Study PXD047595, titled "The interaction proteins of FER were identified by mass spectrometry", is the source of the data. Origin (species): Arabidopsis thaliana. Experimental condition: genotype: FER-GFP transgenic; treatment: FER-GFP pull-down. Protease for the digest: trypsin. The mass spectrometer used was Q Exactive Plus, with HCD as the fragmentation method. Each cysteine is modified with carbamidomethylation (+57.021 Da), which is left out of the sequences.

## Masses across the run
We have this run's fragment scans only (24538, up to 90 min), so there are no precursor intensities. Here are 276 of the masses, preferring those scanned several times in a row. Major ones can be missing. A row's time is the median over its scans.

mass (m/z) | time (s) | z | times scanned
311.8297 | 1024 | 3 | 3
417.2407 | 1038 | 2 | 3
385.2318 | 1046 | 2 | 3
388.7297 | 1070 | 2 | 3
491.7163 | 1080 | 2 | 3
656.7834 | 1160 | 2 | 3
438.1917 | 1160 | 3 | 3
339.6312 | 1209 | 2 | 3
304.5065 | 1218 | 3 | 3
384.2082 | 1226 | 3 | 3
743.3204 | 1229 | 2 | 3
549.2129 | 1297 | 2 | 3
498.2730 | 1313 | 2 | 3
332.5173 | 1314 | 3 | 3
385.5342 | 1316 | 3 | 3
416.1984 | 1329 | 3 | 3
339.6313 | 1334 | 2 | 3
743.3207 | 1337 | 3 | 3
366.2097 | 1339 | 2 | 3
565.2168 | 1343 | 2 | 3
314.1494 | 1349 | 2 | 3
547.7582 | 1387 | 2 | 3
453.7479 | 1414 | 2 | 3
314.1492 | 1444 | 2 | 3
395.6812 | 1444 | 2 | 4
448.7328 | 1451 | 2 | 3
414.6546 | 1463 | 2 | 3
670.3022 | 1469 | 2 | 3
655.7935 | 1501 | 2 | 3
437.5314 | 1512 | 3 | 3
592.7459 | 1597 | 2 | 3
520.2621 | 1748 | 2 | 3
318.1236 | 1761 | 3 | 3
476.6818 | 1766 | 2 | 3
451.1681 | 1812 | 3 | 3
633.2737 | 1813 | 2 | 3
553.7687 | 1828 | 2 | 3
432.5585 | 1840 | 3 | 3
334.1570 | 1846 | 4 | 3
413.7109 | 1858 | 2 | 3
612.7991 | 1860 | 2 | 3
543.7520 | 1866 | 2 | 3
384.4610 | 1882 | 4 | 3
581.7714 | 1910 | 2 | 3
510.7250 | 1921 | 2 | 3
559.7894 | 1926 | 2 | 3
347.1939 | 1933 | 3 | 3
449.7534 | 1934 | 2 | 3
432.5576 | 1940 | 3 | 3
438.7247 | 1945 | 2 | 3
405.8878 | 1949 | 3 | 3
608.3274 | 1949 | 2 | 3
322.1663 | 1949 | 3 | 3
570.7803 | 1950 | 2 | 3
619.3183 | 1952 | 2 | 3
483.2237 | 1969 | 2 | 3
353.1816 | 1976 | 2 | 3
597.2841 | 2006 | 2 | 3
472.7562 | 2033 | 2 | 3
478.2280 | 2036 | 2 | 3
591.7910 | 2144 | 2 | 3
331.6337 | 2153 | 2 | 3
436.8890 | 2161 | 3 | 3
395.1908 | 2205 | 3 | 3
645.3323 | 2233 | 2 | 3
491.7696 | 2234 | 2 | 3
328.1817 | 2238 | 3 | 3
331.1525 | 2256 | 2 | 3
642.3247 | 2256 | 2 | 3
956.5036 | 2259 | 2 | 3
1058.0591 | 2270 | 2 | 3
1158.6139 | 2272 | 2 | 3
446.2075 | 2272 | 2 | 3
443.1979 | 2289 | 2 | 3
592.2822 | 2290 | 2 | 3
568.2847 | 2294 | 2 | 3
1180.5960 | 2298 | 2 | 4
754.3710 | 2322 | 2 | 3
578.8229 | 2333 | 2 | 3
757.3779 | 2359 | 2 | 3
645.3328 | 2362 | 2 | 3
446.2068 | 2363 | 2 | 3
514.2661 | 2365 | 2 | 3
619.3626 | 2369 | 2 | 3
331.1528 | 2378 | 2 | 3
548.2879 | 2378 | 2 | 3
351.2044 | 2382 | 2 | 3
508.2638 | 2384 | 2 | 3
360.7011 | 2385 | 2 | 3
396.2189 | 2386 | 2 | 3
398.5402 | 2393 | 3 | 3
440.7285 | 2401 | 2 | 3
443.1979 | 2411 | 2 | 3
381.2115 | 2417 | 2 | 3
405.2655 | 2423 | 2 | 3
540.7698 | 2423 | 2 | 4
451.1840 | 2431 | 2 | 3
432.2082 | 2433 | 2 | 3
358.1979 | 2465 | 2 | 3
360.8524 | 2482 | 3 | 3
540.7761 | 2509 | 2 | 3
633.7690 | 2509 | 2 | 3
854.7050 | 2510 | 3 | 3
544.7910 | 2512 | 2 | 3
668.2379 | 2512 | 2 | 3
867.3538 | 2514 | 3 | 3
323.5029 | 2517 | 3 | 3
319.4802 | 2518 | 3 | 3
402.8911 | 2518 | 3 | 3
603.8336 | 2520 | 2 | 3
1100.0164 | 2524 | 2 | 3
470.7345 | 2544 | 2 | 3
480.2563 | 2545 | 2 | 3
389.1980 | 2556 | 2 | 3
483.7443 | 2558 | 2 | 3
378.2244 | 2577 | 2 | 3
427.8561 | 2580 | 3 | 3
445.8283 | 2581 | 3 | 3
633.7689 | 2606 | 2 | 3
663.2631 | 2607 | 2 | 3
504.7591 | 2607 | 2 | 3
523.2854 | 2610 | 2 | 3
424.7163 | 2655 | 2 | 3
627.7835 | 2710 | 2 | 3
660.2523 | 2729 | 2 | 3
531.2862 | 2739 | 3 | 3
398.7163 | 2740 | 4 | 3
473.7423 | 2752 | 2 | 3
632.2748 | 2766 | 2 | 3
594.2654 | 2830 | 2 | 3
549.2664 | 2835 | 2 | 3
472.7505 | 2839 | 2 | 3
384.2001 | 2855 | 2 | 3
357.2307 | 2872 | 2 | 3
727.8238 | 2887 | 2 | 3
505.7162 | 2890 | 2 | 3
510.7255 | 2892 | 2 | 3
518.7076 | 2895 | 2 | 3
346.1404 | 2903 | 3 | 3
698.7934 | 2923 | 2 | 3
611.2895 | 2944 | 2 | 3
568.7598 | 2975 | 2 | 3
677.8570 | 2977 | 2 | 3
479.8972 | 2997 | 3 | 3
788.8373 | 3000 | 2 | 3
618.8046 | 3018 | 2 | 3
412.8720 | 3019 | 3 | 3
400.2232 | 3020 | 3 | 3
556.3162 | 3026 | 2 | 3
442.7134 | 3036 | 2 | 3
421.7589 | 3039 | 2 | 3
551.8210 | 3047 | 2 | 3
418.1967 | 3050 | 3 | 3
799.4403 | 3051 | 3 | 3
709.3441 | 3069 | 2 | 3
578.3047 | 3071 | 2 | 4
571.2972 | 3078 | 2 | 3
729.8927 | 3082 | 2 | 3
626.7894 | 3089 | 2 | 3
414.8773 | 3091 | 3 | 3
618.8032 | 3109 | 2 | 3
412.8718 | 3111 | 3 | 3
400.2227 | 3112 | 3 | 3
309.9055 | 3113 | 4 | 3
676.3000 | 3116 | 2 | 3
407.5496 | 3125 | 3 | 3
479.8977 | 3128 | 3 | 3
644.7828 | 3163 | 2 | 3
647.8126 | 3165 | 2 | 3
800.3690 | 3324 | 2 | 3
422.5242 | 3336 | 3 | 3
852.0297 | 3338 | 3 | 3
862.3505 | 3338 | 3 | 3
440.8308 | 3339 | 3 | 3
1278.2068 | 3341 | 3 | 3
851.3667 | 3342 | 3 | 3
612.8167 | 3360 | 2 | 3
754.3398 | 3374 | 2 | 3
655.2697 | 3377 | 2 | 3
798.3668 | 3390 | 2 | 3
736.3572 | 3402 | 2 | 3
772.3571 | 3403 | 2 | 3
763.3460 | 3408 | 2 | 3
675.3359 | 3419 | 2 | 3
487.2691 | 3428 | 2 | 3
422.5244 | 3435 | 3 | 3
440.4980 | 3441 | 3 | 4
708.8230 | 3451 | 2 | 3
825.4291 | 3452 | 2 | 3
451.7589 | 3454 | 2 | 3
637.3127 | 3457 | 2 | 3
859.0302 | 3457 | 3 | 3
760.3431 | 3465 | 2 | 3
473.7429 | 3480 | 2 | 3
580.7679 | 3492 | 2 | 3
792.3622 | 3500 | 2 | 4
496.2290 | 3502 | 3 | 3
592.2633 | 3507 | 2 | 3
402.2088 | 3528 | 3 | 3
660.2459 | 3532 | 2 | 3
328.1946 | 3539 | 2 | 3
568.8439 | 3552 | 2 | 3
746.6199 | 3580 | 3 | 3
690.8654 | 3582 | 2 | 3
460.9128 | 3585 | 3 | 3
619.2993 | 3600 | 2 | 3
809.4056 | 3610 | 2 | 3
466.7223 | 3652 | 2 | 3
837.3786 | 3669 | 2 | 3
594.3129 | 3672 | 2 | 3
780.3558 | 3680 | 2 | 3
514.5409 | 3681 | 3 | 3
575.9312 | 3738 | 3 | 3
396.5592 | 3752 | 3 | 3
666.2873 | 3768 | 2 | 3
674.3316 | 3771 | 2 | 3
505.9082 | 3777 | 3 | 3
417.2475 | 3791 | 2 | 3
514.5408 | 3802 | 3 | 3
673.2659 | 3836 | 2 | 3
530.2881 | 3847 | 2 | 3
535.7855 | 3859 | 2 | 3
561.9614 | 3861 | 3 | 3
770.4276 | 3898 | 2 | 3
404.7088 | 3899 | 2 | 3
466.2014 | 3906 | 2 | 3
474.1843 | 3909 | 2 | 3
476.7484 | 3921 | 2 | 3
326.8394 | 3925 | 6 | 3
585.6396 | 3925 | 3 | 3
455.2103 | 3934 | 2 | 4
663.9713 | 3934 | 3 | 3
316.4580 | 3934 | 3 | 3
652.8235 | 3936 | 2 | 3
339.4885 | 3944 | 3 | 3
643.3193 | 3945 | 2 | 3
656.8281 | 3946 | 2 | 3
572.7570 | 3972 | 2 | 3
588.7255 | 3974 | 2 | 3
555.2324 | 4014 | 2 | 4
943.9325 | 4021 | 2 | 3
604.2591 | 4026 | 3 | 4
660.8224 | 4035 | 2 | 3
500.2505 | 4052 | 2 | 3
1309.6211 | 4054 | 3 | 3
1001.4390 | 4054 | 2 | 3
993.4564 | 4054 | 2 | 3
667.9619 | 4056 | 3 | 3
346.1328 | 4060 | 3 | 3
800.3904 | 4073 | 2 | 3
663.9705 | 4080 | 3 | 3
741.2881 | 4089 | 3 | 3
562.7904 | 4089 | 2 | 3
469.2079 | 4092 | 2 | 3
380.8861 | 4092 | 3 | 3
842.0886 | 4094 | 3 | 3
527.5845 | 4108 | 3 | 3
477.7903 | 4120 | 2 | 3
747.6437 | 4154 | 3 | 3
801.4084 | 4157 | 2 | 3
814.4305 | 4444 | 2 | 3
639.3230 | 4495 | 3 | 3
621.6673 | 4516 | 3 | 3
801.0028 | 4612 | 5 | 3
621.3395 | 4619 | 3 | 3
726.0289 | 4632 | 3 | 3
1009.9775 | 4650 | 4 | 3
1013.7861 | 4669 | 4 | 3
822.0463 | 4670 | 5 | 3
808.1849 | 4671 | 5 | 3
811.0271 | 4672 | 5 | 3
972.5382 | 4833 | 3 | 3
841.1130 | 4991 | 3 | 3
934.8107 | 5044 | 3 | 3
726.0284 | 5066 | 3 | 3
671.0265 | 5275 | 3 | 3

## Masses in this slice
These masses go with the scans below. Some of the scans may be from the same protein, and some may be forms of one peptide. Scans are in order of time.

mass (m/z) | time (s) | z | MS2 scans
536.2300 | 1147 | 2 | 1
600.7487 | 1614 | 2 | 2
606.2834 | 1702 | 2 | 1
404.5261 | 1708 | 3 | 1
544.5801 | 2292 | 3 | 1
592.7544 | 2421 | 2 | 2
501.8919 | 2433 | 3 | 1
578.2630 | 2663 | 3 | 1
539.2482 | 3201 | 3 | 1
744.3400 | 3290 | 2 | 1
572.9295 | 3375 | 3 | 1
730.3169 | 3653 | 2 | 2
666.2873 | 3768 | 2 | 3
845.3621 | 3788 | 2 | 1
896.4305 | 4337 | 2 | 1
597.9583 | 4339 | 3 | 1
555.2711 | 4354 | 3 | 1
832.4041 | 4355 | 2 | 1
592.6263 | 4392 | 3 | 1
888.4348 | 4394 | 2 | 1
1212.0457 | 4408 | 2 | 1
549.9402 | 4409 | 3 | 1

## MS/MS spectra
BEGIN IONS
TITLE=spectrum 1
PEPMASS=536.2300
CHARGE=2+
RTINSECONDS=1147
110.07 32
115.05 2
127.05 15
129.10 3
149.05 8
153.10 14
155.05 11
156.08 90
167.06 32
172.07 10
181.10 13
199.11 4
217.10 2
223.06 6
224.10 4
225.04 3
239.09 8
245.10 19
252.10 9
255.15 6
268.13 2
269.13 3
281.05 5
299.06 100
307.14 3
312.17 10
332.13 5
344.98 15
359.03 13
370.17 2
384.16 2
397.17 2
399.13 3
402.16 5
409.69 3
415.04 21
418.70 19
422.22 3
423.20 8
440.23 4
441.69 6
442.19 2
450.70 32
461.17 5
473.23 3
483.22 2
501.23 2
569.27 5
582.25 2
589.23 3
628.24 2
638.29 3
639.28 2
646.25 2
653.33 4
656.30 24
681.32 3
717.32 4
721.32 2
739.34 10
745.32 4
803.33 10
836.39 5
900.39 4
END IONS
Proposed sequence: GNPM[+15.9949]SEQGVH
Estimated confidence: almost certain
Source protein: Receptor-like protein kinase FERONIA (FER, Q9SCZ4)
Peak annotations: immonium H at 110.07, b2-NH3 at 155.05, y1 at 156.08, b2 at 172.07, int PM[+15.9949]-CO at 217.10, int PM[+15.9949] at 245.10, b3-NH3 at 252.10, y2 at 255.15, b3 at 269.13, y3 at 312.17, int PM[+15.9949]S at 332.13, b4-NH3 at 399.13, int SEQG at 402.16, y8-CH4SO 2+ at 418.70, y4-H2O at 422.22, y4-NH3 at 423.20, y4 at 440.23, y8-H2O 2+ at 441.69, y8-NH3 2+ at 442.19, y8 2+ at 450.70, int PM[+15.9949]SE at 461.17, y5 at 569.27, int PM[+15.9949]SEQ at 589.23, y6-H2O at 638.29, int PM[+15.9949]SEQG at 646.25, y6 at 656.30, y7-CH4SO at 739.34, y7 at 803.33, y8-CH4SO at 836.39, y8 at 900.39

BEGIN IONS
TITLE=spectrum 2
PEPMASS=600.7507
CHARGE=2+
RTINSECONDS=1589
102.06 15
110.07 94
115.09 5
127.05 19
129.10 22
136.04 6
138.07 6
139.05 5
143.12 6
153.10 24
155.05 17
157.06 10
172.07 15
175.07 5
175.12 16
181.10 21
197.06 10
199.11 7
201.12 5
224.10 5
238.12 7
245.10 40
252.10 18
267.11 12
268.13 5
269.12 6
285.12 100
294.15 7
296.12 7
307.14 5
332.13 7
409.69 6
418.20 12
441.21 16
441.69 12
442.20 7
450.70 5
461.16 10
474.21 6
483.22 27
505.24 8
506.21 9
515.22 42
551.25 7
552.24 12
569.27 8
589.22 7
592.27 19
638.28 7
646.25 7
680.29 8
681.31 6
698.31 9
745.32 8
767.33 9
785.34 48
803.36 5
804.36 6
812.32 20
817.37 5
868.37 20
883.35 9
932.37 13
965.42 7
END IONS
Relative to scan 1, this peptide measures about 129.04 Da heavier. Shared peaks include that scan's b2 and b3. Shifted by that mass: scan 1's y1 to 285.12 (y2 here), y3 to 441.21 (y4 here), y4 to 569.27 (y5 here), y5 to 698.31 (y6 here), y6 to 785.34 (y7 here).
Proposed sequence: GNPM[+15.9949]SEQGVHE
Estimated confidence: almost certain
Source protein: Receptor-like protein kinase FERONIA (FER, Q9SCZ4)
Peak annotations: immonium E at 102.06, immonium H at 110.07, b2-NH3 at 155.05, b2 at 172.07, int PM[+15.9949] at 245.10, b3-NH3 at 252.10, y2-H2O at 267.11, b3 at 269.12, y2 at 285.12, int GVH at 294.15, int PM[+15.9949]S at 332.13, y4 at 441.21, y9-CH4SO 2+ at 483.22, y9-H2O 2+ at 506.21, y9 2+ at 515.22, y5-H2O at 551.25, y5-NH3 at 552.24, y5 at 569.27, int PM[+15.9949]SEQG at 646.25, y6-H2O at 680.29, y6 at 698.31, y7-H2O at 767.33, y7 at 785.34, y8 at 932.37

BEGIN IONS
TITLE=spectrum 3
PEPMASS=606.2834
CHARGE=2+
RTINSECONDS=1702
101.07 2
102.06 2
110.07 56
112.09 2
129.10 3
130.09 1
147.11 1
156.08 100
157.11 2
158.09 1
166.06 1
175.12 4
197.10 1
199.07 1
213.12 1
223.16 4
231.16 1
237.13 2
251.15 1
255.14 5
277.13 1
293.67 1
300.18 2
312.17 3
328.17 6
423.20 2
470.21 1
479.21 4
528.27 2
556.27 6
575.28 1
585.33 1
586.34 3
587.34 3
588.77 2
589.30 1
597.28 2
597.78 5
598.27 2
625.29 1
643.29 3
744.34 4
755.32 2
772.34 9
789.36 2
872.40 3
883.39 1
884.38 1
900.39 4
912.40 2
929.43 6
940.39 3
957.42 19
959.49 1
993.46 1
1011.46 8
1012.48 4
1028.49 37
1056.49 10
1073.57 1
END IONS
Relative to scan 1, the neutral mass is about 140.11 Da heavier. Shared peaks include scan 1's y1, y2 and y3.
Proposed sequence: RGNPMSEQGVH
Estimated confidence: almost certain
Source protein: Receptor-like protein kinase FERONIA (FER, Q9SCZ4)
Peak annotations: immonium Q at 101.07, immonium E at 102.06, immonium H at 110.07, immonium R-NH3 at 112.09, y1 at 156.08, b2-NH3 at 197.10, y2-H2O at 237.13, y2 at 255.14, a3 at 300.18, y3 at 312.17, b3 at 328.17, y4-NH3 at 423.20, b9-H2O 2+ at 470.21, b9 2+ at 479.21, a5 at 528.27, b5 at 556.27, parent-H2O 2+ at 597.28, parent-NH3 2+ at 597.78, b6-H2O at 625.29, b6 at 643.29, a7 at 744.34, b7-NH3 at 755.32, b7 at 772.34, a8 at 872.40, y8 at 884.38, b8 at 900.39, a9 at 929.43, b9-NH3 at 940.39, b9 at 957.42, a10 at 1028.49, b10 at 1056.49

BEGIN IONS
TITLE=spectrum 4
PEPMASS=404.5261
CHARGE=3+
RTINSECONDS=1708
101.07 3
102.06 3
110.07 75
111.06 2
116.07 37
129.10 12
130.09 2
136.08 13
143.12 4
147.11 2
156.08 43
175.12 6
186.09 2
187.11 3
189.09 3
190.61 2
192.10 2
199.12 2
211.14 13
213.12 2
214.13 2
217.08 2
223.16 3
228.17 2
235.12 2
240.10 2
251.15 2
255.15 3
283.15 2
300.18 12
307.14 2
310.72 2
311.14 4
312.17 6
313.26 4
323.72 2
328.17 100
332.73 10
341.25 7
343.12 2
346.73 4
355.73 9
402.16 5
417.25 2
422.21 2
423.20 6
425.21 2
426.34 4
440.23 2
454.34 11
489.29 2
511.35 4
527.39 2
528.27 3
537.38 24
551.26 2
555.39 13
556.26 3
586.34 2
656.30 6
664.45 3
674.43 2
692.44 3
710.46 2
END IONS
Same neutral mass as scan 3, at another charge and at about the same time. Recurring here: scan 3's b3, b5, y1, y2 and y3.
Proposed sequence: RGNPMSEQGVH
Estimated confidence: almost certain
Source protein: Receptor-like protein kinase FERONIA (FER, Q9SCZ4)
Peak annotations: immonium Q at 101.07, immonium E at 102.06, immonium H at 110.07, y1 at 156.08, int QG at 186.09, int SE-CO at 189.09, b4 2+ at 213.12, b2 at 214.13, int SE at 217.08, y2 at 255.15, a3 at 300.18, b3-NH3 at 311.14, y3 at 312.17, b3 at 328.17, int SEQG at 402.16, y4-H2O at 422.21, y4-NH3 at 423.20, y4 at 440.23, a5 at 528.27, y5-H2O at 551.26, b5 at 556.26, y6 at 656.30

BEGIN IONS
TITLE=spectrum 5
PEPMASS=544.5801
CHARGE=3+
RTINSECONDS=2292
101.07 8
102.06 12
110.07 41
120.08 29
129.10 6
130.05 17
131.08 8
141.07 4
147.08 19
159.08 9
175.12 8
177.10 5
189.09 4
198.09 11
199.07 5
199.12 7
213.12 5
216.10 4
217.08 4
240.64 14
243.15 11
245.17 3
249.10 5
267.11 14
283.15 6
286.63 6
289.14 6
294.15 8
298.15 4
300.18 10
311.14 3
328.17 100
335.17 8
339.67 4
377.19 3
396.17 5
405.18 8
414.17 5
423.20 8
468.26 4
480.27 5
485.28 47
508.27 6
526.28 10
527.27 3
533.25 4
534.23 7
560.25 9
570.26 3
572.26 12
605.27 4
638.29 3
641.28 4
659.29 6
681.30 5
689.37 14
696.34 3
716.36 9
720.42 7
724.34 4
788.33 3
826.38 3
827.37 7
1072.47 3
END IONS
Proposed sequence: RGNPM[+15.9949]SEQGVHEFQ
Estimated confidence: almost certain
Source protein: Receptor-like protein kinase FERONIA (FER, Q9SCZ4)
Peak annotations: immonium Q at 101.07, immonium E at 102.06, immonium H at 110.07, immonium F at 120.08, y1-NH3 at 130.05, y1 at 147.08, int SE-CO at 189.09, int SE-H2O at 199.07, b4 2+ at 213.12, int SE at 217.08, int HE-H2O at 249.10, int HE at 267.11, b5 2+ at 286.63, int GVH at 294.15, a3 at 300.18, b3-NH3 at 311.14, b3 at 328.17, int HEF-H2O at 396.17, int HEF at 414.17, int GVHE at 423.20, b5-CH4SO at 508.27, y4 at 560.25, b5 at 572.26, b11 2+ at 605.27, b6-H2O at 641.28, b6 at 659.29, b7-CH4SO at 724.34, b7 at 788.33, y7-H2O at 826.38, y7-NH3 at 827.37

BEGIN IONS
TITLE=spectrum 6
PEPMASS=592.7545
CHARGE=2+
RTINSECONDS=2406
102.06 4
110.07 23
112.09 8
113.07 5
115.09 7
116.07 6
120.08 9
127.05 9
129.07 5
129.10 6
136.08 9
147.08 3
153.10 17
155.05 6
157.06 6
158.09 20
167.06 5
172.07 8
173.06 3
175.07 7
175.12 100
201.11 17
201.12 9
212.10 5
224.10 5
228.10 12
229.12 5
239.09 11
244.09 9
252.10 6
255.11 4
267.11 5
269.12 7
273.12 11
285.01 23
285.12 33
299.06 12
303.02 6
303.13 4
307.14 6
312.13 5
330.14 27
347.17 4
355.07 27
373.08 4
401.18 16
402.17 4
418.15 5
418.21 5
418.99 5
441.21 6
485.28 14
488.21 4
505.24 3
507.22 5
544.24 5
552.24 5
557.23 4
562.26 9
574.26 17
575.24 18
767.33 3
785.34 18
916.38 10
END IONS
Against scan 2, the neutral mass is about 15.99 Da lighter. Shared peaks include scan 2's b2, b3, y2, y4 and y7. Shifted by that mass, divided by the ion's charge: that scan's y8 to 916.38, y9 2+ to 507.22.
Proposed sequence: GNPMSEQGVHE
Estimated confidence: almost certain
Source protein: Receptor-like protein kinase FERONIA (FER, Q9SCZ4)
Peak annotations: immonium E at 102.06, immonium H at 110.07, b2-NH3 at 155.05, b2 at 172.07, b3-NH3 at 252.10, y2-H2O at 267.11, b3 at 269.12, y2 at 285.12, y4 at 441.21, y9 2+ at 507.22, y5-NH3 at 552.24, y7-H2O at 767.33, y7 at 785.34, y8 at 916.38

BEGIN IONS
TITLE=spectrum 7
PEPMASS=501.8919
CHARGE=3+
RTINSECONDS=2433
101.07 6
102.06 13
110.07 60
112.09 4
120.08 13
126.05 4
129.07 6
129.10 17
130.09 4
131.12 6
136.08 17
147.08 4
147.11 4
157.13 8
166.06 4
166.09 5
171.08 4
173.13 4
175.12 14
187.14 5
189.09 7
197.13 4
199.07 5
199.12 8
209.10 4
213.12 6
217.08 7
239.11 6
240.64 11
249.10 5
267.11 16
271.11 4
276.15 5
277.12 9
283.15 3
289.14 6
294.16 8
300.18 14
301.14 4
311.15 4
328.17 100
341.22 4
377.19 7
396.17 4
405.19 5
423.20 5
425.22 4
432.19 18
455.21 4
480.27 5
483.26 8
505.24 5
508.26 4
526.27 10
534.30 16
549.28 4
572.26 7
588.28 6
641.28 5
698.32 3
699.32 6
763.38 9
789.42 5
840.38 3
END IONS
Against scan 5, the neutral mass is about 128.06 Da lighter. Shared peaks include that scan's b3, b4 2+ and b5. Moved by the same mass: that scan's y4 to 432.19 (y3 here).
Proposed sequence: RGNPM[+15.9949]SEQGVHEF
Estimated confidence: almost certain
Source protein: Receptor-like protein kinase FERONIA (FER, Q9SCZ4)
Peak annotations: immonium Q at 101.07, immonium E at 102.06, immonium H at 110.07, immonium R-NH3 at 112.09, immonium F at 120.08, y1 at 166.09, int SE-CO at 189.09, int SE-H2O at 199.07, b4 2+ at 213.12, int SE at 217.08, int HE-CO at 239.11, int HE-H2O at 249.10, int HE at 267.11, y2-H2O at 277.12, int GVH at 294.16, a3 at 300.18, b3-NH3 at 311.15, b3 at 328.17, int GVHE at 423.20, b4 at 425.22, y3 at 432.19, b5-CH4SO at 508.26, b5 at 572.26, y5 at 588.28, b6-H2O at 641.28, y6-H2O at 698.32, y6-NH3 at 699.32

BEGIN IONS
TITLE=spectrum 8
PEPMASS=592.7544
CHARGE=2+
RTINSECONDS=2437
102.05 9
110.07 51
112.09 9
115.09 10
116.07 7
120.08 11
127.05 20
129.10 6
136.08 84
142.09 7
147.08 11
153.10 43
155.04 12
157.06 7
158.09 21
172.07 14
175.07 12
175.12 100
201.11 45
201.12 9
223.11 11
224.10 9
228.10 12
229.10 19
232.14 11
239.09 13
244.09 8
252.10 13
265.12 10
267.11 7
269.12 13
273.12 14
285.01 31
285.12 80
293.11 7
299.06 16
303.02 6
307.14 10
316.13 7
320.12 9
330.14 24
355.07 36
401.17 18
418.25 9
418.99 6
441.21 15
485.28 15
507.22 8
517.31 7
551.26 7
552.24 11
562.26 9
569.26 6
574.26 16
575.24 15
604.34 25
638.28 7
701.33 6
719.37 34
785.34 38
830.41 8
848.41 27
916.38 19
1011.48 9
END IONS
Same precursor as scan 6. Shared peaks include that scan's b2, b3, y2, y4, y7, y8 and y9 2+.
Proposed sequence: GNPMSEQGVHE
Estimated confidence: almost certain
Source protein: Receptor-like protein kinase FERONIA (FER, Q9SCZ4)
Peak annotations: immonium E at 102.05, immonium H at 110.07, b2-NH3 at 155.04, b2 at 172.07, b3-NH3 at 252.10, y2-H2O at 267.11, b3 at 269.12, y2 at 285.12, int PMS at 316.13, y4 at 441.21, y9 2+ at 507.22, y5-H2O at 551.26, y5-NH3 at 552.24, y5 at 569.26, y7 at 785.34, y8 at 916.38

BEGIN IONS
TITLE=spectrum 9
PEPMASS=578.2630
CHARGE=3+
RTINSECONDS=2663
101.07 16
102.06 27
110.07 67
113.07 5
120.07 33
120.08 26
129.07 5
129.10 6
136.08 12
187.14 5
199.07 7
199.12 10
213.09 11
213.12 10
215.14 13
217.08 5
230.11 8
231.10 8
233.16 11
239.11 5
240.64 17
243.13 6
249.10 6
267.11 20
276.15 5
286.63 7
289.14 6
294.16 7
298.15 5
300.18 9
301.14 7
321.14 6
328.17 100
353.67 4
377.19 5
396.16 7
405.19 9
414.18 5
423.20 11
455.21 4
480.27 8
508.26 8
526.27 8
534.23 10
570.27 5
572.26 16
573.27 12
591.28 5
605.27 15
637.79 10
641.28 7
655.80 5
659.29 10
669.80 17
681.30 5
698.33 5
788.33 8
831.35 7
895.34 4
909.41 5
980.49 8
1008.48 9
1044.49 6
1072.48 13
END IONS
Compared with scan 5, the neutral mass is about 101.05 Da heavier. Shared peaks include scan 5's b3, b4 2+, b5, b5 2+, b6, b7 and b11 2+.
Proposed sequence: RGNPM[+15.9949]SEQGVHEFQT
Estimated confidence: almost certain
Source protein: Receptor-like protein kinase FERONIA (FER, Q9SCZ4)
Peak annotations: immonium Q at 101.07, y1-H2O at 102.06, immonium H at 110.07, y1 at 120.07, immonium F at 120.08, int SE-H2O at 199.07, b4 2+ at 213.12, int SE at 217.08, y2-H2O at 230.11, y2-NH3 at 231.10, int HE-CO at 239.11, int HE-H2O at 249.10, int HE at 267.11, b5 2+ at 286.63, int GVH at 294.16, a3 at 300.18, b6-H2O 2+ at 321.14, b3 at 328.17, int HEF-H2O at 396.16, int HEF at 414.18, int GVHE at 423.20, b5-CH4SO at 508.26, b5 at 572.26, b11 2+ at 605.27, b6-H2O at 641.28, b6 at 659.29, b12 2+ at 669.80, b7 at 788.33, b9-CH4SO at 909.41, a10 at 1044.49, b10 at 1072.48

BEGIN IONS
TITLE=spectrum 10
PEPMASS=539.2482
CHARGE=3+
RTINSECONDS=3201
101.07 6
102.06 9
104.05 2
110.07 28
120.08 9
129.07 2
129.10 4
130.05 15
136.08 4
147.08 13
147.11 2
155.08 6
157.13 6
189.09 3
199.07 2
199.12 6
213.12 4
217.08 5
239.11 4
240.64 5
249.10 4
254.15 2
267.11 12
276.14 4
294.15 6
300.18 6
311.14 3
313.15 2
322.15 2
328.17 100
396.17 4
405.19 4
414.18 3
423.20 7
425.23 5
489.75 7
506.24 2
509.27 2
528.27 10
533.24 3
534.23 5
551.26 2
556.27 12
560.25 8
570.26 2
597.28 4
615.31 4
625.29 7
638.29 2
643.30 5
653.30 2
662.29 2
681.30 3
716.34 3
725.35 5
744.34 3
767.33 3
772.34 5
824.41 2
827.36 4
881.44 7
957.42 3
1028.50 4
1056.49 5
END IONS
Against scan 5, this peptide measures about 16.00 Da lighter. The peaks in common include scan 5's b3, b4 2+, y1 and y4. Shifted by that mass, divided by the ion's charge: that scan's b5 to 556.27, b6 to 643.30, b7 to 772.34, b11 2+ to 597.28.
Proposed sequence: RGNPMSEQGVHEFQ
Estimated confidence: almost certain
Source protein: Receptor-like protein kinase FERONIA (FER, Q9SCZ4)
Peak annotations: immonium Q at 101.07, immonium E at 102.06, immonium M at 104.05, immonium H at 110.07, immonium F at 120.08, y1-H2O at 129.07, y1-NH3 at 130.05, y1 at 147.08, int SE-CO at 189.09, int SE-H2O at 199.07, b4 2+ at 213.12, int SE at 217.08, int HE-CO at 239.11, int HE-H2O at 249.10, int HE at 267.11, int GVH at 294.15, a3 at 300.18, b3-NH3 at 311.14, b6-H2O 2+ at 313.15, b6 2+ at 322.15, b3 at 328.17, int HEF-H2O at 396.17, int HEF at 414.18, int GVHE at 423.20, b4 at 425.23, a5 at 528.27, parent-H2O 3+ at 533.24, b5 at 556.27, y4 at 560.25, b11 2+ at 597.28, a6 at 615.31, b6-H2O at 625.29, b6 at 643.30, y6 at 716.34, a7 at 744.34, b7 at 772.34, y7-NH3 at 827.36, b9 at 957.42, a10 at 1028.50, b10 at 1056.49

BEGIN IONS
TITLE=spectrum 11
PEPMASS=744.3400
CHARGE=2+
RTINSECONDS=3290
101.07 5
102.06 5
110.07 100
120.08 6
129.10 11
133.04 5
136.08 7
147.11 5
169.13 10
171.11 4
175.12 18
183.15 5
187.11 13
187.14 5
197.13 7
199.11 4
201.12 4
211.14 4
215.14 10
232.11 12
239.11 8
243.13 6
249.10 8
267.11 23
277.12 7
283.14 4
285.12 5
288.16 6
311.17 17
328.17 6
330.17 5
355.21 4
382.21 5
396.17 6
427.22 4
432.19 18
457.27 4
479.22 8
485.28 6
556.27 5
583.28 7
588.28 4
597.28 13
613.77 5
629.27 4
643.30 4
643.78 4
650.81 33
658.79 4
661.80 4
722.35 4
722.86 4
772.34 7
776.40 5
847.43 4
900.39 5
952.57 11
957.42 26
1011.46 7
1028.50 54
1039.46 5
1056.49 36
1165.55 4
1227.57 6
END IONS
Relative to scan 7, the neutral mass is about 15.99 Da lighter. Shared peaks include scan 7's b3, y3 and y5. Shifted by that mass: that scan's b5 to 556.27.
Proposed sequence: RGNPMSEQGVHEF
Estimated confidence: almost certain
Source protein: Receptor-like protein kinase FERONIA (FER, Q9SCZ4)
Peak annotations: immonium Q at 101.07, immonium E at 102.06, immonium H at 110.07, immonium F at 120.08, y2-H2O at 277.12, b3 at 328.17, y3 at 432.19, b9 2+ at 479.22, b5 at 556.27, y5 at 588.28, b11 2+ at 597.28, y11-NH3 2+ at 629.27, b6 at 643.30, b12 2+ at 661.80, b7 at 772.34, b8 at 900.39, b9 at 957.42, a10 at 1028.50, b10-NH3 at 1039.46, b10 at 1056.49

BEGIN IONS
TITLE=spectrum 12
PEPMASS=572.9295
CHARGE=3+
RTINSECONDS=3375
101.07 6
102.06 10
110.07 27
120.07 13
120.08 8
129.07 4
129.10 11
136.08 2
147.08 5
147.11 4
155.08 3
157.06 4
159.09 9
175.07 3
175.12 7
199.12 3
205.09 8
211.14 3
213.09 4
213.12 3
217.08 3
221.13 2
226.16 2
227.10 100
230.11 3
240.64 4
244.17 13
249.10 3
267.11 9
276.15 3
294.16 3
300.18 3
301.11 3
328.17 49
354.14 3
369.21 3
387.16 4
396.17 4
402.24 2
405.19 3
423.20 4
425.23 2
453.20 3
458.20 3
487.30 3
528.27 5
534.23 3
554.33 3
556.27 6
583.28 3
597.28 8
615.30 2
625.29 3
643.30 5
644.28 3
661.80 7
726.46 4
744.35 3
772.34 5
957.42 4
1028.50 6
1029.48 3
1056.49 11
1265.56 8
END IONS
Compared with scan 9, this peptide measures about 16.00 Da lighter. Recurring here: that scan's b3, b4 2+ and y1. Moved by the same mass, divided by the ion's charge: scan 9's b5 to 556.27, b6 to 643.30, b7 to 772.34, b10 to 1056.49, b11 2+ to 597.28.
Proposed sequence: RGNPMSEQGVHEFQT
Estimated confidence: almost certain
Source protein: Receptor-like protein kinase FERONIA (FER, Q9SCZ4)
Peak annotations: immonium Q at 101.07, y1-H2O at 102.06, immonium H at 110.07, y1 at 120.07, immonium F at 120.08, b4 2+ at 213.12, y2-H2O at 230.11, int GVH at 294.16, a3 at 300.18, b3 at 328.17, int GVHE at 423.20, b4 at 425.23, a5 at 528.27, b5 at 556.27, b11 2+ at 597.28, a6 at 615.30, b6-H2O at 625.29, b6 at 643.30, b12 2+ at 661.80, a7 at 744.35, b7 at 772.34, b9 at 957.42, a10 at 1028.50, b10 at 1056.49

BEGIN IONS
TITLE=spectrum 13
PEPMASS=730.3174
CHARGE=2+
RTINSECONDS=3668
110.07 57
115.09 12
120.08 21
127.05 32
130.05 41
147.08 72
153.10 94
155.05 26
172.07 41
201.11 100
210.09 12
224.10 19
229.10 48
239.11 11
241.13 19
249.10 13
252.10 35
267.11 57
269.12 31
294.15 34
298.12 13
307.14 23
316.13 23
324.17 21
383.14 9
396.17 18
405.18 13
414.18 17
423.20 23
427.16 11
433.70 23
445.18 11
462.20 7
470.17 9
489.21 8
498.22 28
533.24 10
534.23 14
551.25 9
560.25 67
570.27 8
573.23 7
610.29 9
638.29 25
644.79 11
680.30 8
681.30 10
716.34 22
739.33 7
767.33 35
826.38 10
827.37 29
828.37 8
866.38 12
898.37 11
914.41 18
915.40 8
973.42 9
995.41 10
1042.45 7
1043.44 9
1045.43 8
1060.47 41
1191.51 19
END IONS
Against scan 10, the neutral mass is about 156.10 Da lighter. Recurring here: that scan's y1, y4 and y6. Shifted by that mass: scan 10's b3 to 172.07 (b2 here), b4 to 269.12 (b3 here).
Proposed sequence: GNPMSEQGVHEFQ
Estimated confidence: almost certain
Source protein: Receptor-like protein kinase FERONIA (FER, Q9SCZ4)
Peak annotations: immonium H at 110.07, immonium F at 120.08, y1-NH3 at 130.05, y1 at 147.08, b2-NH3 at 155.05, b2 at 172.07, int PM-CO at 201.11, int PM at 229.10, int HE-CO at 239.11, a3 at 241.13, int HE-H2O at 249.10, b3-NH3 at 252.10, int HE at 267.11, b3 at 269.12, y2 at 294.15, int PMS-H2O at 298.12, int PMS at 316.13, b4-NH3 at 383.14, int HEF-H2O at 396.17, int HEF at 414.18, int GVHE at 423.20, int PMSE at 445.18, b5-NH3 at 470.17, y4 at 560.25, int PMSEQ at 573.23, y11 2+ at 644.79, y6 at 716.34, y7-H2O at 826.38, y7-NH3 at 827.37, y9-H2O at 1042.45, y9-NH3 at 1043.44, y9 at 1060.47, y10 at 1191.51

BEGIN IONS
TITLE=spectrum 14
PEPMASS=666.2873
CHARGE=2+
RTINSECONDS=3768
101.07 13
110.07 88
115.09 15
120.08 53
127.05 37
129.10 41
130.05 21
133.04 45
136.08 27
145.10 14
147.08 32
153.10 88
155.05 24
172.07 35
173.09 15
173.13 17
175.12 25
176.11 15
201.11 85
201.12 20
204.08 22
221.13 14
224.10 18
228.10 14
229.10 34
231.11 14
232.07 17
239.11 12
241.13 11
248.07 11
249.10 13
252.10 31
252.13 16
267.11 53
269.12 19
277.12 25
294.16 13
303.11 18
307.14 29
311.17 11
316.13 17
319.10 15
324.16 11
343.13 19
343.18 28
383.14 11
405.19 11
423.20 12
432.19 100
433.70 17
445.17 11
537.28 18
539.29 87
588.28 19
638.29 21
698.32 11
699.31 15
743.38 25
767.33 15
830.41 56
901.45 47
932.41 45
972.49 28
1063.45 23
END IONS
Relative to scan 13, the neutral mass is about 128.06 Da lighter. Recurring here: that scan's b2 and b3. Shifted by that mass: that scan's y4 to 432.19 (y3 here), y6 to 588.28 (y5 here), y9 to 932.41 (y8 here), y10 to 1063.45 (y9 here).
Proposed sequence: GNPMSEQGVHEF
Estimated confidence: almost certain
Source protein: Receptor-like protein kinase FERONIA (FER, Q9SCZ4)
Peak annotations: immonium Q at 101.07, immonium H at 110.07, immonium F at 120.08, b2-NH3 at 155.05, b2 at 172.07, a3 at 241.13, b3-NH3 at 252.10, b3 at 269.12, y2-H2O at 277.12, int GVH at 294.16, int PMS at 316.13, b4-NH3 at 383.14, int GVHE at 423.20, y3 at 432.19, int PMSE at 445.17, y5 at 588.28, y6-H2O at 698.32, y6-NH3 at 699.31, y8 at 932.41, y9 at 1063.45

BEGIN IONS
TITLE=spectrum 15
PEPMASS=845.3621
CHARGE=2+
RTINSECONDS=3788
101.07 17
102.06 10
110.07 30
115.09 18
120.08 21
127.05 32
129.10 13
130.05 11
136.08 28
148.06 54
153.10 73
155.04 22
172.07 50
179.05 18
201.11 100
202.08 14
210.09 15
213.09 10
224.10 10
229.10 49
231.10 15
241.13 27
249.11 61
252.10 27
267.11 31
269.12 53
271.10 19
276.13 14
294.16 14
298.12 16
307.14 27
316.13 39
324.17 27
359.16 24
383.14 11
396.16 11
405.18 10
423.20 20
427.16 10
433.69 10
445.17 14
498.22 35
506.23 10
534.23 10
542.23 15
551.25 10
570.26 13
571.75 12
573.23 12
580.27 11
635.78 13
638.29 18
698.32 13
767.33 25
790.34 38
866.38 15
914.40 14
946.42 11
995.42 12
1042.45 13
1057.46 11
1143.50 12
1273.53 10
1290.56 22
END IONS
Relative to scan 13, the neutral mass is about 230.09 Da heavier. The peaks in common include that scan's b2 and b3. Shifted by that mass: scan 13's y4 to 790.34 (y6 here), y6 to 946.42 (y8 here), y9 to 1290.56 (y11 here).
Proposed sequence: GNPMSEQGVHEFQTE
Estimated confidence: almost certain
Source protein: Receptor-like protein kinase FERONIA (FER, Q9SCZ4)
Peak annotations: immonium Q at 101.07, immonium E at 102.06, immonium H at 110.07, immonium F at 120.08, y1-H2O at 130.05, y1 at 148.06, b2-NH3 at 155.04, b2 at 172.07, y2-H2O at 231.10, a3 at 241.13, y2 at 249.11, b3-NH3 at 252.10, b3 at 269.12, int GVH at 294.16, int PMS-H2O at 298.12, int PMS at 316.13, y3-H2O at 359.16, b4-NH3 at 383.14, int GVHE at 423.20, int PMSE at 445.17, y4-H2O at 506.23, int PMSEQ at 573.23, y6 at 790.34, y8 at 946.42, y9-NH3 at 1057.46, y11-NH3 at 1273.53, y11 at 1290.56

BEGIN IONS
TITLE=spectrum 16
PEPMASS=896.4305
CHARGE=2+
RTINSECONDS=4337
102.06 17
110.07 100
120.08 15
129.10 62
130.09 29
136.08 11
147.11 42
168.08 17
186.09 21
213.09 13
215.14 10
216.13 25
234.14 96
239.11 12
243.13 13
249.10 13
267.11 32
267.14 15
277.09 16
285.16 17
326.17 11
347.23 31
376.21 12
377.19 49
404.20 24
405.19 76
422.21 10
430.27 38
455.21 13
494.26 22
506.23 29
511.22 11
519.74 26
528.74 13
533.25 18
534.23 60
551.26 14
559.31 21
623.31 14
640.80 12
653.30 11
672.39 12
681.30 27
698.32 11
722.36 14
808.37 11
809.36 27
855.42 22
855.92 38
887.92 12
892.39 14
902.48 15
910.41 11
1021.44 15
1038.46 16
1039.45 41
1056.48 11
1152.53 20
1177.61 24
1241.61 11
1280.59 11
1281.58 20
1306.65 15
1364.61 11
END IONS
Proposed sequence: QGVHEFQTEIEM[+15.9949]LSK
Estimated confidence: almost certain
Source protein: Receptor-like protein kinase FERONIA (FER, Q9SCZ4)
Peak annotations: immonium E at 102.06, immonium H at 110.07, immonium F at 120.08, y1-H2O at 129.10, y1-NH3 at 130.09, y1 at 147.11, b2-H2O at 168.08, b2 at 186.09, int EI-CO at 215.14, y2-H2O at 216.13, y2 at 234.14, int HE-CO at 239.11, int EI at 243.13, int HE-H2O at 249.10, int HE at 267.11, b3-H2O at 267.14, int EM[+15.9949] at 277.09, b3 at 285.16, y3 at 347.23, b4-H2O at 404.20, b4-NH3 at 405.19, b4 at 422.21, y4-CH4SO at 430.27, b8-H2O 2+ at 455.21, y4 at 494.26, b9-H2O 2+ at 519.74, b9 2+ at 528.74, b5-H2O at 533.25, b5-NH3 at 534.23, b5 at 551.26, y5-CH4SO at 559.31, y5 at 623.31, b11-H2O 2+ at 640.80, y6-CH4SO at 672.39, b6-NH3 at 681.30, b6 at 698.32, b7-H2O at 808.37, b7-NH3 at 809.36, parent-NH3 2+ at 887.92, y8-CH4SO at 902.48, b8-NH3 at 910.41, b9-H2O at 1038.46, b9-NH3 at 1039.45, b9 at 1056.48, b10-NH3 at 1152.53, y10-CH4SO at 1177.61, y10 at 1241.61, b11-H2O at 1280.59, b11-NH3 at 1281.58, y11-CH4SO at 1306.65

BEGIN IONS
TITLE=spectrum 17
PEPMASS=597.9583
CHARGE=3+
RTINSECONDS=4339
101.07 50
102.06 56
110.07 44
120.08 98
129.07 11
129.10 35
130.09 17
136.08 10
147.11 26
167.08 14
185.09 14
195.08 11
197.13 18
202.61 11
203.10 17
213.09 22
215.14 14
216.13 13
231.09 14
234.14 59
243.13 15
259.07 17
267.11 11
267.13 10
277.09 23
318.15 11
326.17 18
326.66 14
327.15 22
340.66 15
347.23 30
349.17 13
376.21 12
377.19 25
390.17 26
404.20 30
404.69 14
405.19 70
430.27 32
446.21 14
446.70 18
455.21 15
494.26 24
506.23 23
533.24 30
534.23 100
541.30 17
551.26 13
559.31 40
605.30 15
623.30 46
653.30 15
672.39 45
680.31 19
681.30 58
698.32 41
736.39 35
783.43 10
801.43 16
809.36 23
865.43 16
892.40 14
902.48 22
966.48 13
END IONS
Same neutral mass as scan 16, at another charge and at about the same time. Recurring here: scan 16's b5, b6, y1, y2, y3, y4 and y5.
Proposed sequence: QGVHEFQTEIEM[+15.9949]LSK
Estimated confidence: almost certain
Source protein: Receptor-like protein kinase FERONIA (FER, Q9SCZ4)
Peak annotations: a1 at 101.07, immonium E at 102.06, immonium H at 110.07, immonium F at 120.08, y1-H2O at 129.10, y1-NH3 at 130.09, y1 at 147.11, b4-H2O 2+ at 202.61, int TE-CO at 203.10, int TE-H2O at 213.09, int EI-CO at 215.14, y2-H2O at 216.13, int TE at 231.09, y2 at 234.14, int EI at 243.13, int EM[+15.9949]-H2O at 259.07, int HE at 267.11, b5-H2O 2+ at 267.13, int EM[+15.9949] at 277.09, b6-H2O 2+ at 340.66, y3 at 347.23, int IEM[+15.9949] at 390.17, b4-H2O at 404.20, b7-H2O 2+ at 404.69, b4-NH3 at 405.19, y4-CH4SO at 430.27, b8-H2O 2+ at 455.21, y4 at 494.26, b5-H2O at 533.24, b5-NH3 at 534.23, b5 at 551.26, y5-CH4SO at 559.31, y5-H2O at 605.30, y5 at 623.30, y6-CH4SO at 672.39, b6-H2O at 680.31, b6-NH3 at 681.30, b6 at 698.32, y6 at 736.39, y7-CH4SO at 801.43, b7-NH3 at 809.36, y7 at 865.43, y8-CH4SO at 902.48, y8 at 966.48

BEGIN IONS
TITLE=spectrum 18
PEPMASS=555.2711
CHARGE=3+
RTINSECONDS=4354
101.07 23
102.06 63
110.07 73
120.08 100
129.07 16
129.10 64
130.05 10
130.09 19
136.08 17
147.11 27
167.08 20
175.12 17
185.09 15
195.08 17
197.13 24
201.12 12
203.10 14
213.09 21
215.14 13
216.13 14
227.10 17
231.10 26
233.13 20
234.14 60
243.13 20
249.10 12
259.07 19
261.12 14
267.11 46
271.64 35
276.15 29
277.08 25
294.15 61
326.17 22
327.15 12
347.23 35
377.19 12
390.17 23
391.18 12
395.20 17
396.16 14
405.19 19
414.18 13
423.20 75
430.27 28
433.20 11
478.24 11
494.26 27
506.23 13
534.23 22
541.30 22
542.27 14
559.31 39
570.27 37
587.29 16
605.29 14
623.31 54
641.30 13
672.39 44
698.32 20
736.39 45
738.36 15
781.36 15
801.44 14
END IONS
Compared with scan 16, the neutral mass is about 128.05 Da lighter. Shared peaks include scan 16's y1, y2, y3, y4 and y5. Moved by the same mass: scan 16's b4 to 294.15 (b3 here), b5 to 423.20 (b4 here), b6 to 570.27 (b5 here).
Proposed sequence: GVHEFQTEIEM[+15.9949]LSK
Estimated confidence: almost certain
Source protein: Receptor-like protein kinase FERONIA (FER, Q9SCZ4)
Peak annotations: immonium Q at 101.07, immonium E at 102.06, immonium H at 110.07, immonium F at 120.08, a2 at 129.10, y1-NH3 at 130.09, y1 at 147.11, int LS at 201.12, int TE-CO at 203.10, int TE-H2O at 213.09, int EI-CO at 215.14, y2-H2O at 216.13, int TE at 231.10, int M[+15.9949]L-CO at 233.13, y2 at 234.14, int EI at 243.13, int HE-H2O at 249.10, int EM[+15.9949]-H2O at 259.07, int M[+15.9949]L at 261.12, int HE at 267.11, b3-H2O at 276.15, int EM[+15.9949] at 277.08, b3 at 294.15, y3 at 347.23, int IEM[+15.9949] at 390.17, b7-H2O 2+ at 391.18, a4 at 395.20, b4-H2O at 405.19, int HEF at 414.18, b4 at 423.20, y4-CH4SO at 430.27, y4 at 494.26, a5 at 542.27, y5-CH4SO at 559.31, b5 at 570.27, y5-H2O at 605.29, y5 at 623.31, y6-CH4SO at 672.39, b6 at 698.32, y6 at 736.39, b7-H2O at 781.36, y7-CH4SO at 801.44

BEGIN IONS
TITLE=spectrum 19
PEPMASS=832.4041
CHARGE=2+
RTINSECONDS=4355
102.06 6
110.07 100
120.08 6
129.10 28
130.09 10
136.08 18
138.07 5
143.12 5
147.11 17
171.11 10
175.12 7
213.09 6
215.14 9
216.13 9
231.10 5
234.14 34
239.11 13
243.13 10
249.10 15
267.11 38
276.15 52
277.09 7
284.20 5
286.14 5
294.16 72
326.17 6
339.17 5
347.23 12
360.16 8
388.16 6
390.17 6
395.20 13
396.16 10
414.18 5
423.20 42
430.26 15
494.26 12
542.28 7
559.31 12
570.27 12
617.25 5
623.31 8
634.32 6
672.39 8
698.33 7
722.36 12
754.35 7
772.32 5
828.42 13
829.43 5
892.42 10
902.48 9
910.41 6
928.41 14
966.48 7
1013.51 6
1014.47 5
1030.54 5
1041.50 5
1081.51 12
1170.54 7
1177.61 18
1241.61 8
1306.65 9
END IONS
The same neutral mass as scan 18, in a different charge state and at about the same time. The peaks in common include that scan's b4, b5, b6, y1, y2, y3, y4 and y5.
Proposed sequence: GVHEFQTEIEM[+15.9949]LSK
Estimated confidence: almost certain
Source protein: Receptor-like protein kinase FERONIA (FER, Q9SCZ4)
Peak annotations: immonium E at 102.06, immonium H at 110.07, immonium F at 120.08, a2 at 129.10, y1-NH3 at 130.09, y1 at 147.11, int TE-H2O at 213.09, int EI-CO at 215.14, y2-H2O at 216.13, int TE at 231.10, y2 at 234.14, int HE-CO at 239.11, int EI at 243.13, int HE-H2O at 249.10, int HE at 267.11, b3-H2O at 276.15, b3 at 294.16, y3 at 347.23, int IEM[+15.9949] at 390.17, a4 at 395.20, int HEF-H2O at 396.16, int HEF at 414.18, b4 at 423.20, y4-CH4SO at 430.26, y4 at 494.26, y5-CH4SO at 559.31, b5 at 570.27, y5 at 623.31, y6-CH4SO at 672.39, b6 at 698.33, y12-CH4SO 2+ at 722.36, y12 2+ at 754.35, y8-CH4SO at 902.48, b8-H2O at 910.41, b8 at 928.41, y8 at 966.48, y9-CH4SO at 1030.54, b9 at 1041.50, b10 at 1170.54, y10-CH4SO at 1177.61, y10 at 1241.61, y11-CH4SO at 1306.65

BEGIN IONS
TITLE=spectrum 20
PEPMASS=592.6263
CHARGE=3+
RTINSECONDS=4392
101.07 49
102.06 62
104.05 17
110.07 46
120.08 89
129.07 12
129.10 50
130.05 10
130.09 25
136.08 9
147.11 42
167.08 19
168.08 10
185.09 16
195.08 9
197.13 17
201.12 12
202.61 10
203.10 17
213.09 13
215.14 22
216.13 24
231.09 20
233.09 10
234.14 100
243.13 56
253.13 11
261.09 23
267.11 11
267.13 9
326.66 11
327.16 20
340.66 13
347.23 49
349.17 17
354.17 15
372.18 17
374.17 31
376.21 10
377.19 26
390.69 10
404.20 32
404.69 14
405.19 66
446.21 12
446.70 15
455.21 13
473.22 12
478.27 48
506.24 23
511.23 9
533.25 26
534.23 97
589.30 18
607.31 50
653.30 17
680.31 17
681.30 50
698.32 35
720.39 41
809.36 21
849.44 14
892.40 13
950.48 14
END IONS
Compared with scan 16, the neutral mass is about 15.99 Da lighter. Recurring here: scan 16's b6, y1, y2 and y3. Shifted by that mass: that scan's y4 to 478.27, y5 to 607.31.
Proposed sequence: QGVHEFQTEIEMLSK
Estimated confidence: almost certain
Source protein: Receptor-like protein kinase FERONIA (FER, Q9SCZ4)
Peak annotations: a1 at 101.07, immonium E at 102.06, immonium M at 104.05, immonium H at 110.07, immonium F at 120.08, y1-H2O at 129.10, y1-NH3 at 130.09, y1 at 147.11, b2-H2O at 168.08, int LS at 201.12, b4-H2O 2+ at 202.61, int EI-CO at 215.14, y2-H2O at 216.13, int EM-CO at 233.09, y2 at 234.14, int EI at 243.13, int EM at 261.09, int HE at 267.11, b5-H2O 2+ at 267.13, b6-H2O 2+ at 340.66, y3 at 347.23, int EIE-H2O at 354.17, int EIE at 372.18, int IEM at 374.17, b4-H2O at 404.20, b7-H2O 2+ at 404.69, b4-NH3 at 405.19, b8-H2O 2+ at 455.21, int TEIE at 473.22, y4 at 478.27, b5-H2O at 533.25, b5-NH3 at 534.23, y5-H2O at 589.30, y5 at 607.31, b6-H2O at 680.31, b6-NH3 at 681.30, b6 at 698.32, y6 at 720.39, b7-NH3 at 809.36, y7 at 849.44, y8 at 950.48

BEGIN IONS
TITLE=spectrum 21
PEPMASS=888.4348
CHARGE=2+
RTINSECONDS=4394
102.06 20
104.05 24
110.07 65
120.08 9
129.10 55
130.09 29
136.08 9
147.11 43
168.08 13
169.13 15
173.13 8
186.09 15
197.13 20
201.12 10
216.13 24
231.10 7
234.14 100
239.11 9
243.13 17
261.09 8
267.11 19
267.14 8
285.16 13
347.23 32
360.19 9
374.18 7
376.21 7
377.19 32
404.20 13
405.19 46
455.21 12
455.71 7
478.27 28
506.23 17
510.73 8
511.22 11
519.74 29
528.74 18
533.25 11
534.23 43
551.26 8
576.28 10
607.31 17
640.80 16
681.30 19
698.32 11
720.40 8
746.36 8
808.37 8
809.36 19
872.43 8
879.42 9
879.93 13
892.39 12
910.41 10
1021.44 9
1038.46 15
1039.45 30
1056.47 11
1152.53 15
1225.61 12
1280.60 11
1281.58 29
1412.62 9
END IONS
The same neutral mass as scan 20, in a different charge state and at about the same time. Shared peaks include that scan's b6, y1, y2, y3, y4, y5 and y6.
Proposed sequence: QGVHEFQTEIEMLSK
Estimated confidence: almost certain
Source protein: Receptor-like protein kinase FERONIA (FER, Q9SCZ4)
Peak annotations: immonium E at 102.06, immonium M at 104.05, immonium H at 110.07, immonium F at 120.08, y1-H2O at 129.10, y1-NH3 at 130.09, y1 at 147.11, b2-H2O at 168.08, int LS-CO at 173.13, b2 at 186.09, int LS at 201.12, y2-H2O at 216.13, int TE at 231.10, y2 at 234.14, int HE-CO at 239.11, int EI at 243.13, int EM at 261.09, int HE at 267.11, b3-H2O at 267.14, b3 at 285.16, y3 at 347.23, int IEM at 374.18, b4-H2O at 404.20, b4-NH3 at 405.19, b8-H2O 2+ at 455.21, b8-NH3 2+ at 455.71, y4 at 478.27, b9-H2O 2+ at 519.74, b9 2+ at 528.74, b5-H2O at 533.25, b5-NH3 at 534.23, b5 at 551.26, b10-H2O 2+ at 576.28, y5 at 607.31, b11-H2O 2+ at 640.80, b6-NH3 at 681.30, b6 at 698.32, y6 at 720.40, y12 2+ at 746.36, b7-H2O at 808.37, b7-NH3 at 809.36, parent-H2O 2+ at 879.42, parent-NH3 2+ at 879.93, b8-NH3 at 910.41, b9-H2O at 1038.46, b9-NH3 at 1039.45, b9 at 1056.47, b10-NH3 at 1152.53, y10 at 1225.61, b11-H2O at 1280.60, b11-NH3 at 1281.58, b12-NH3 at 1412.62

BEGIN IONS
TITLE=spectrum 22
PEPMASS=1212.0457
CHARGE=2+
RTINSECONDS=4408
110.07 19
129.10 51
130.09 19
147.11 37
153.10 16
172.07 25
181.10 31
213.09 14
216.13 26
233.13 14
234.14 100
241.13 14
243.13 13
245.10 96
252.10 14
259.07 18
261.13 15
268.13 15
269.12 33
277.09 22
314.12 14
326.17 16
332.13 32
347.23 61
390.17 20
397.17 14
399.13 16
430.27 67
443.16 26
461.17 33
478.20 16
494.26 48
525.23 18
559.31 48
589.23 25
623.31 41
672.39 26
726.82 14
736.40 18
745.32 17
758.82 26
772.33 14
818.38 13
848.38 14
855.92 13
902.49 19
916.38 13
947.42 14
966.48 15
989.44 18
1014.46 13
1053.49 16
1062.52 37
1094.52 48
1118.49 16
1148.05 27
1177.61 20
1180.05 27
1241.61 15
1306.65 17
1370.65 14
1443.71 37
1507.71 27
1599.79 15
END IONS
Compared with scan 17, the neutral mass is about 631.22 Da heavier. The peaks in common include scan 17's y1, y2, y3, y4, y5 and y8.
Proposed sequence: GNPM[+15.9949]SEQGVHEFQTEIEM[+15.9949]LSK
Estimated confidence: almost certain
Source protein: Receptor-like protein kinase FERONIA (FER, Q9SCZ4)
Peak annotations: immonium H at 110.07, y1-H2O at 129.10, y1-NH3 at 130.09, y1 at 147.11, b2 at 172.07, y2-H2O at 216.13, y2 at 234.14, a3 at 241.13, b3-NH3 at 252.10, b3 at 269.12, int PM[+15.9949]S-H2O at 314.12, int PM[+15.9949]S at 332.13, y3 at 347.23, int IEM[+15.9949] at 390.17, b4-NH3 at 399.13, y4-CH4SO at 430.27, int PM[+15.9949]SE at 461.17, y4 at 494.26, y5-CH4SO at 559.31, int PM[+15.9949]SEQ at 589.23, y5 at 623.31, y6-CH4SO at 672.39, y8-CH4SO at 902.49, b9 at 916.38, y8 at 966.48, b10-CH4SO at 989.44, b11-CH4SO at 1118.49, y10-CH4SO at 1177.61, parent-CH4SO 2+ at 1180.05, y10 at 1241.61, y11-CH4SO at 1306.65, y11 at 1370.65, y12-CH4SO at 1443.71, y12 at 1507.71, y14-CH4SO at 1599.79

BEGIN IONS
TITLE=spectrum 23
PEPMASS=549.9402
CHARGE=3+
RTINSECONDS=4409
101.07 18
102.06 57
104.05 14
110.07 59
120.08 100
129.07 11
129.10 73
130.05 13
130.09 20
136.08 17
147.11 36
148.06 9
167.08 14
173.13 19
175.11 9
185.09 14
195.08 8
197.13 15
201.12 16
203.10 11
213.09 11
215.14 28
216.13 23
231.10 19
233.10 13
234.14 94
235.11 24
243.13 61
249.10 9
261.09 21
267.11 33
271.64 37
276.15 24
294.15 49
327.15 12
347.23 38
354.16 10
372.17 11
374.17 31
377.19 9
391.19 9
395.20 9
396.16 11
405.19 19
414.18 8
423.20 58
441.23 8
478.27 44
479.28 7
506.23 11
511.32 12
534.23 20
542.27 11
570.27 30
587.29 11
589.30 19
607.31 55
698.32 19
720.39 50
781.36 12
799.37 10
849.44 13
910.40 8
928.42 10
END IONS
Against scan 18, this peptide measures about 15.99 Da lighter. The peaks in common include that scan's b3, b4, b5, b6, y1, y2 and y3. Shifted by that mass: scan 18's y4 to 478.27, y5 to 607.31, y6 to 720.39.
Proposed sequence: GVHEFQTEIEMLSK
Estimated confidence: almost certain
Source protein: Receptor-like protein kinase FERONIA (FER, Q9SCZ4)
Peak annotations: immonium Q at 101.07, immonium E at 102.06, immonium M at 104.05, immonium H at 110.07, immonium F at 120.08, a2 at 129.10, y1-NH3 at 130.09, y1 at 147.11, int LS-CO at 173.13, int LS at 201.12, int TE-CO at 203.10, int TE-H2O at 213.09, int EI-CO at 215.14, y2-H2O at 216.13, int TE at 231.10, int EM-CO at 233.10, y2 at 234.14, int EI at 243.13, int HE-H2O at 249.10, int EM at 261.09, int HE at 267.11, b3-H2O at 276.15, b3 at 294.15, y3 at 347.23, int EIE-H2O at 354.16, int EIE at 372.17, int IEM at 374.17, b7-H2O 2+ at 391.19, a4 at 395.20, int HEF-H2O at 396.16, b4-H2O at 405.19, int HEF at 414.18, b4 at 423.20, y4 at 478.27, b5 at 570.27, y5-H2O at 589.30, y5 at 607.31, b6 at 698.32, y6 at 720.39, b7-H2O at 781.36, b7 at 799.37, y7 at 849.44, b8-H2O at 910.40, b8 at 928.42

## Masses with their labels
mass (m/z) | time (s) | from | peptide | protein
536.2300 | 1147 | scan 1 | GNPM[+15.9949]SEQGVH | FER
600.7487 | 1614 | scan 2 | GNPM[+15.9949]SEQGVHE | FER
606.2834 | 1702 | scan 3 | RGNPMSEQGVH | FER
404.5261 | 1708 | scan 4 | RGNPMSEQGVH | FER
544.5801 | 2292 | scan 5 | RGNPM[+15.9949]SEQGVHEFQ | FER
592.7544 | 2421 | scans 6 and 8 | GNPMSEQGVHE | FER
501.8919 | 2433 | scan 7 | RGNPM[+15.9949]SEQGVHEF | FER
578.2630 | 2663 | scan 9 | RGNPM[+15.9949]SEQGVHEFQT | FER
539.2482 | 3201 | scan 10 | RGNPMSEQGVHEFQ | FER
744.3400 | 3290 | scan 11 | RGNPMSEQGVHEF | FER
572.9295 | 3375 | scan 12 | RGNPMSEQGVHEFQT | FER
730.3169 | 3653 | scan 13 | GNPMSEQGVHEFQ | FER
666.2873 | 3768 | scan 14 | GNPMSEQGVHEF | FER
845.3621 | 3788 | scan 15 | GNPMSEQGVHEFQTE | FER
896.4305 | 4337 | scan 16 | QGVHEFQTEIEM[+15.9949]LSK | FER
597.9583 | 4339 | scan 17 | QGVHEFQTEIEM[+15.9949]LSK | FER
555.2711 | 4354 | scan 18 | GVHEFQTEIEM[+15.9949]LSK | FER
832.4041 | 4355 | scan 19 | GVHEFQTEIEM[+15.9949]LSK | FER
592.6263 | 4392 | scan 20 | QGVHEFQTEIEMLSK | FER
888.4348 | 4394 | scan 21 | QGVHEFQTEIEMLSK | FER
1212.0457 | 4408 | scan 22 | GNPM[+15.9949]SEQGVHEFQTEIEM[+15.9949]LSK | FER
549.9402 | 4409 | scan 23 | GVHEFQTEIEMLSK | FER

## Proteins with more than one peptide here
- Scans 1, 2, 3, 4, 5, 6, 7, 8, 9, 10, 11, 12, 13, 14, 15, 16, 17, 18, 19, 20, 21, 22 and 23: 12 peptides of Receptor-like protein kinase FERONIA (FER, Q9SCZ4). These scans cover residues 566-587 of its 895 residues.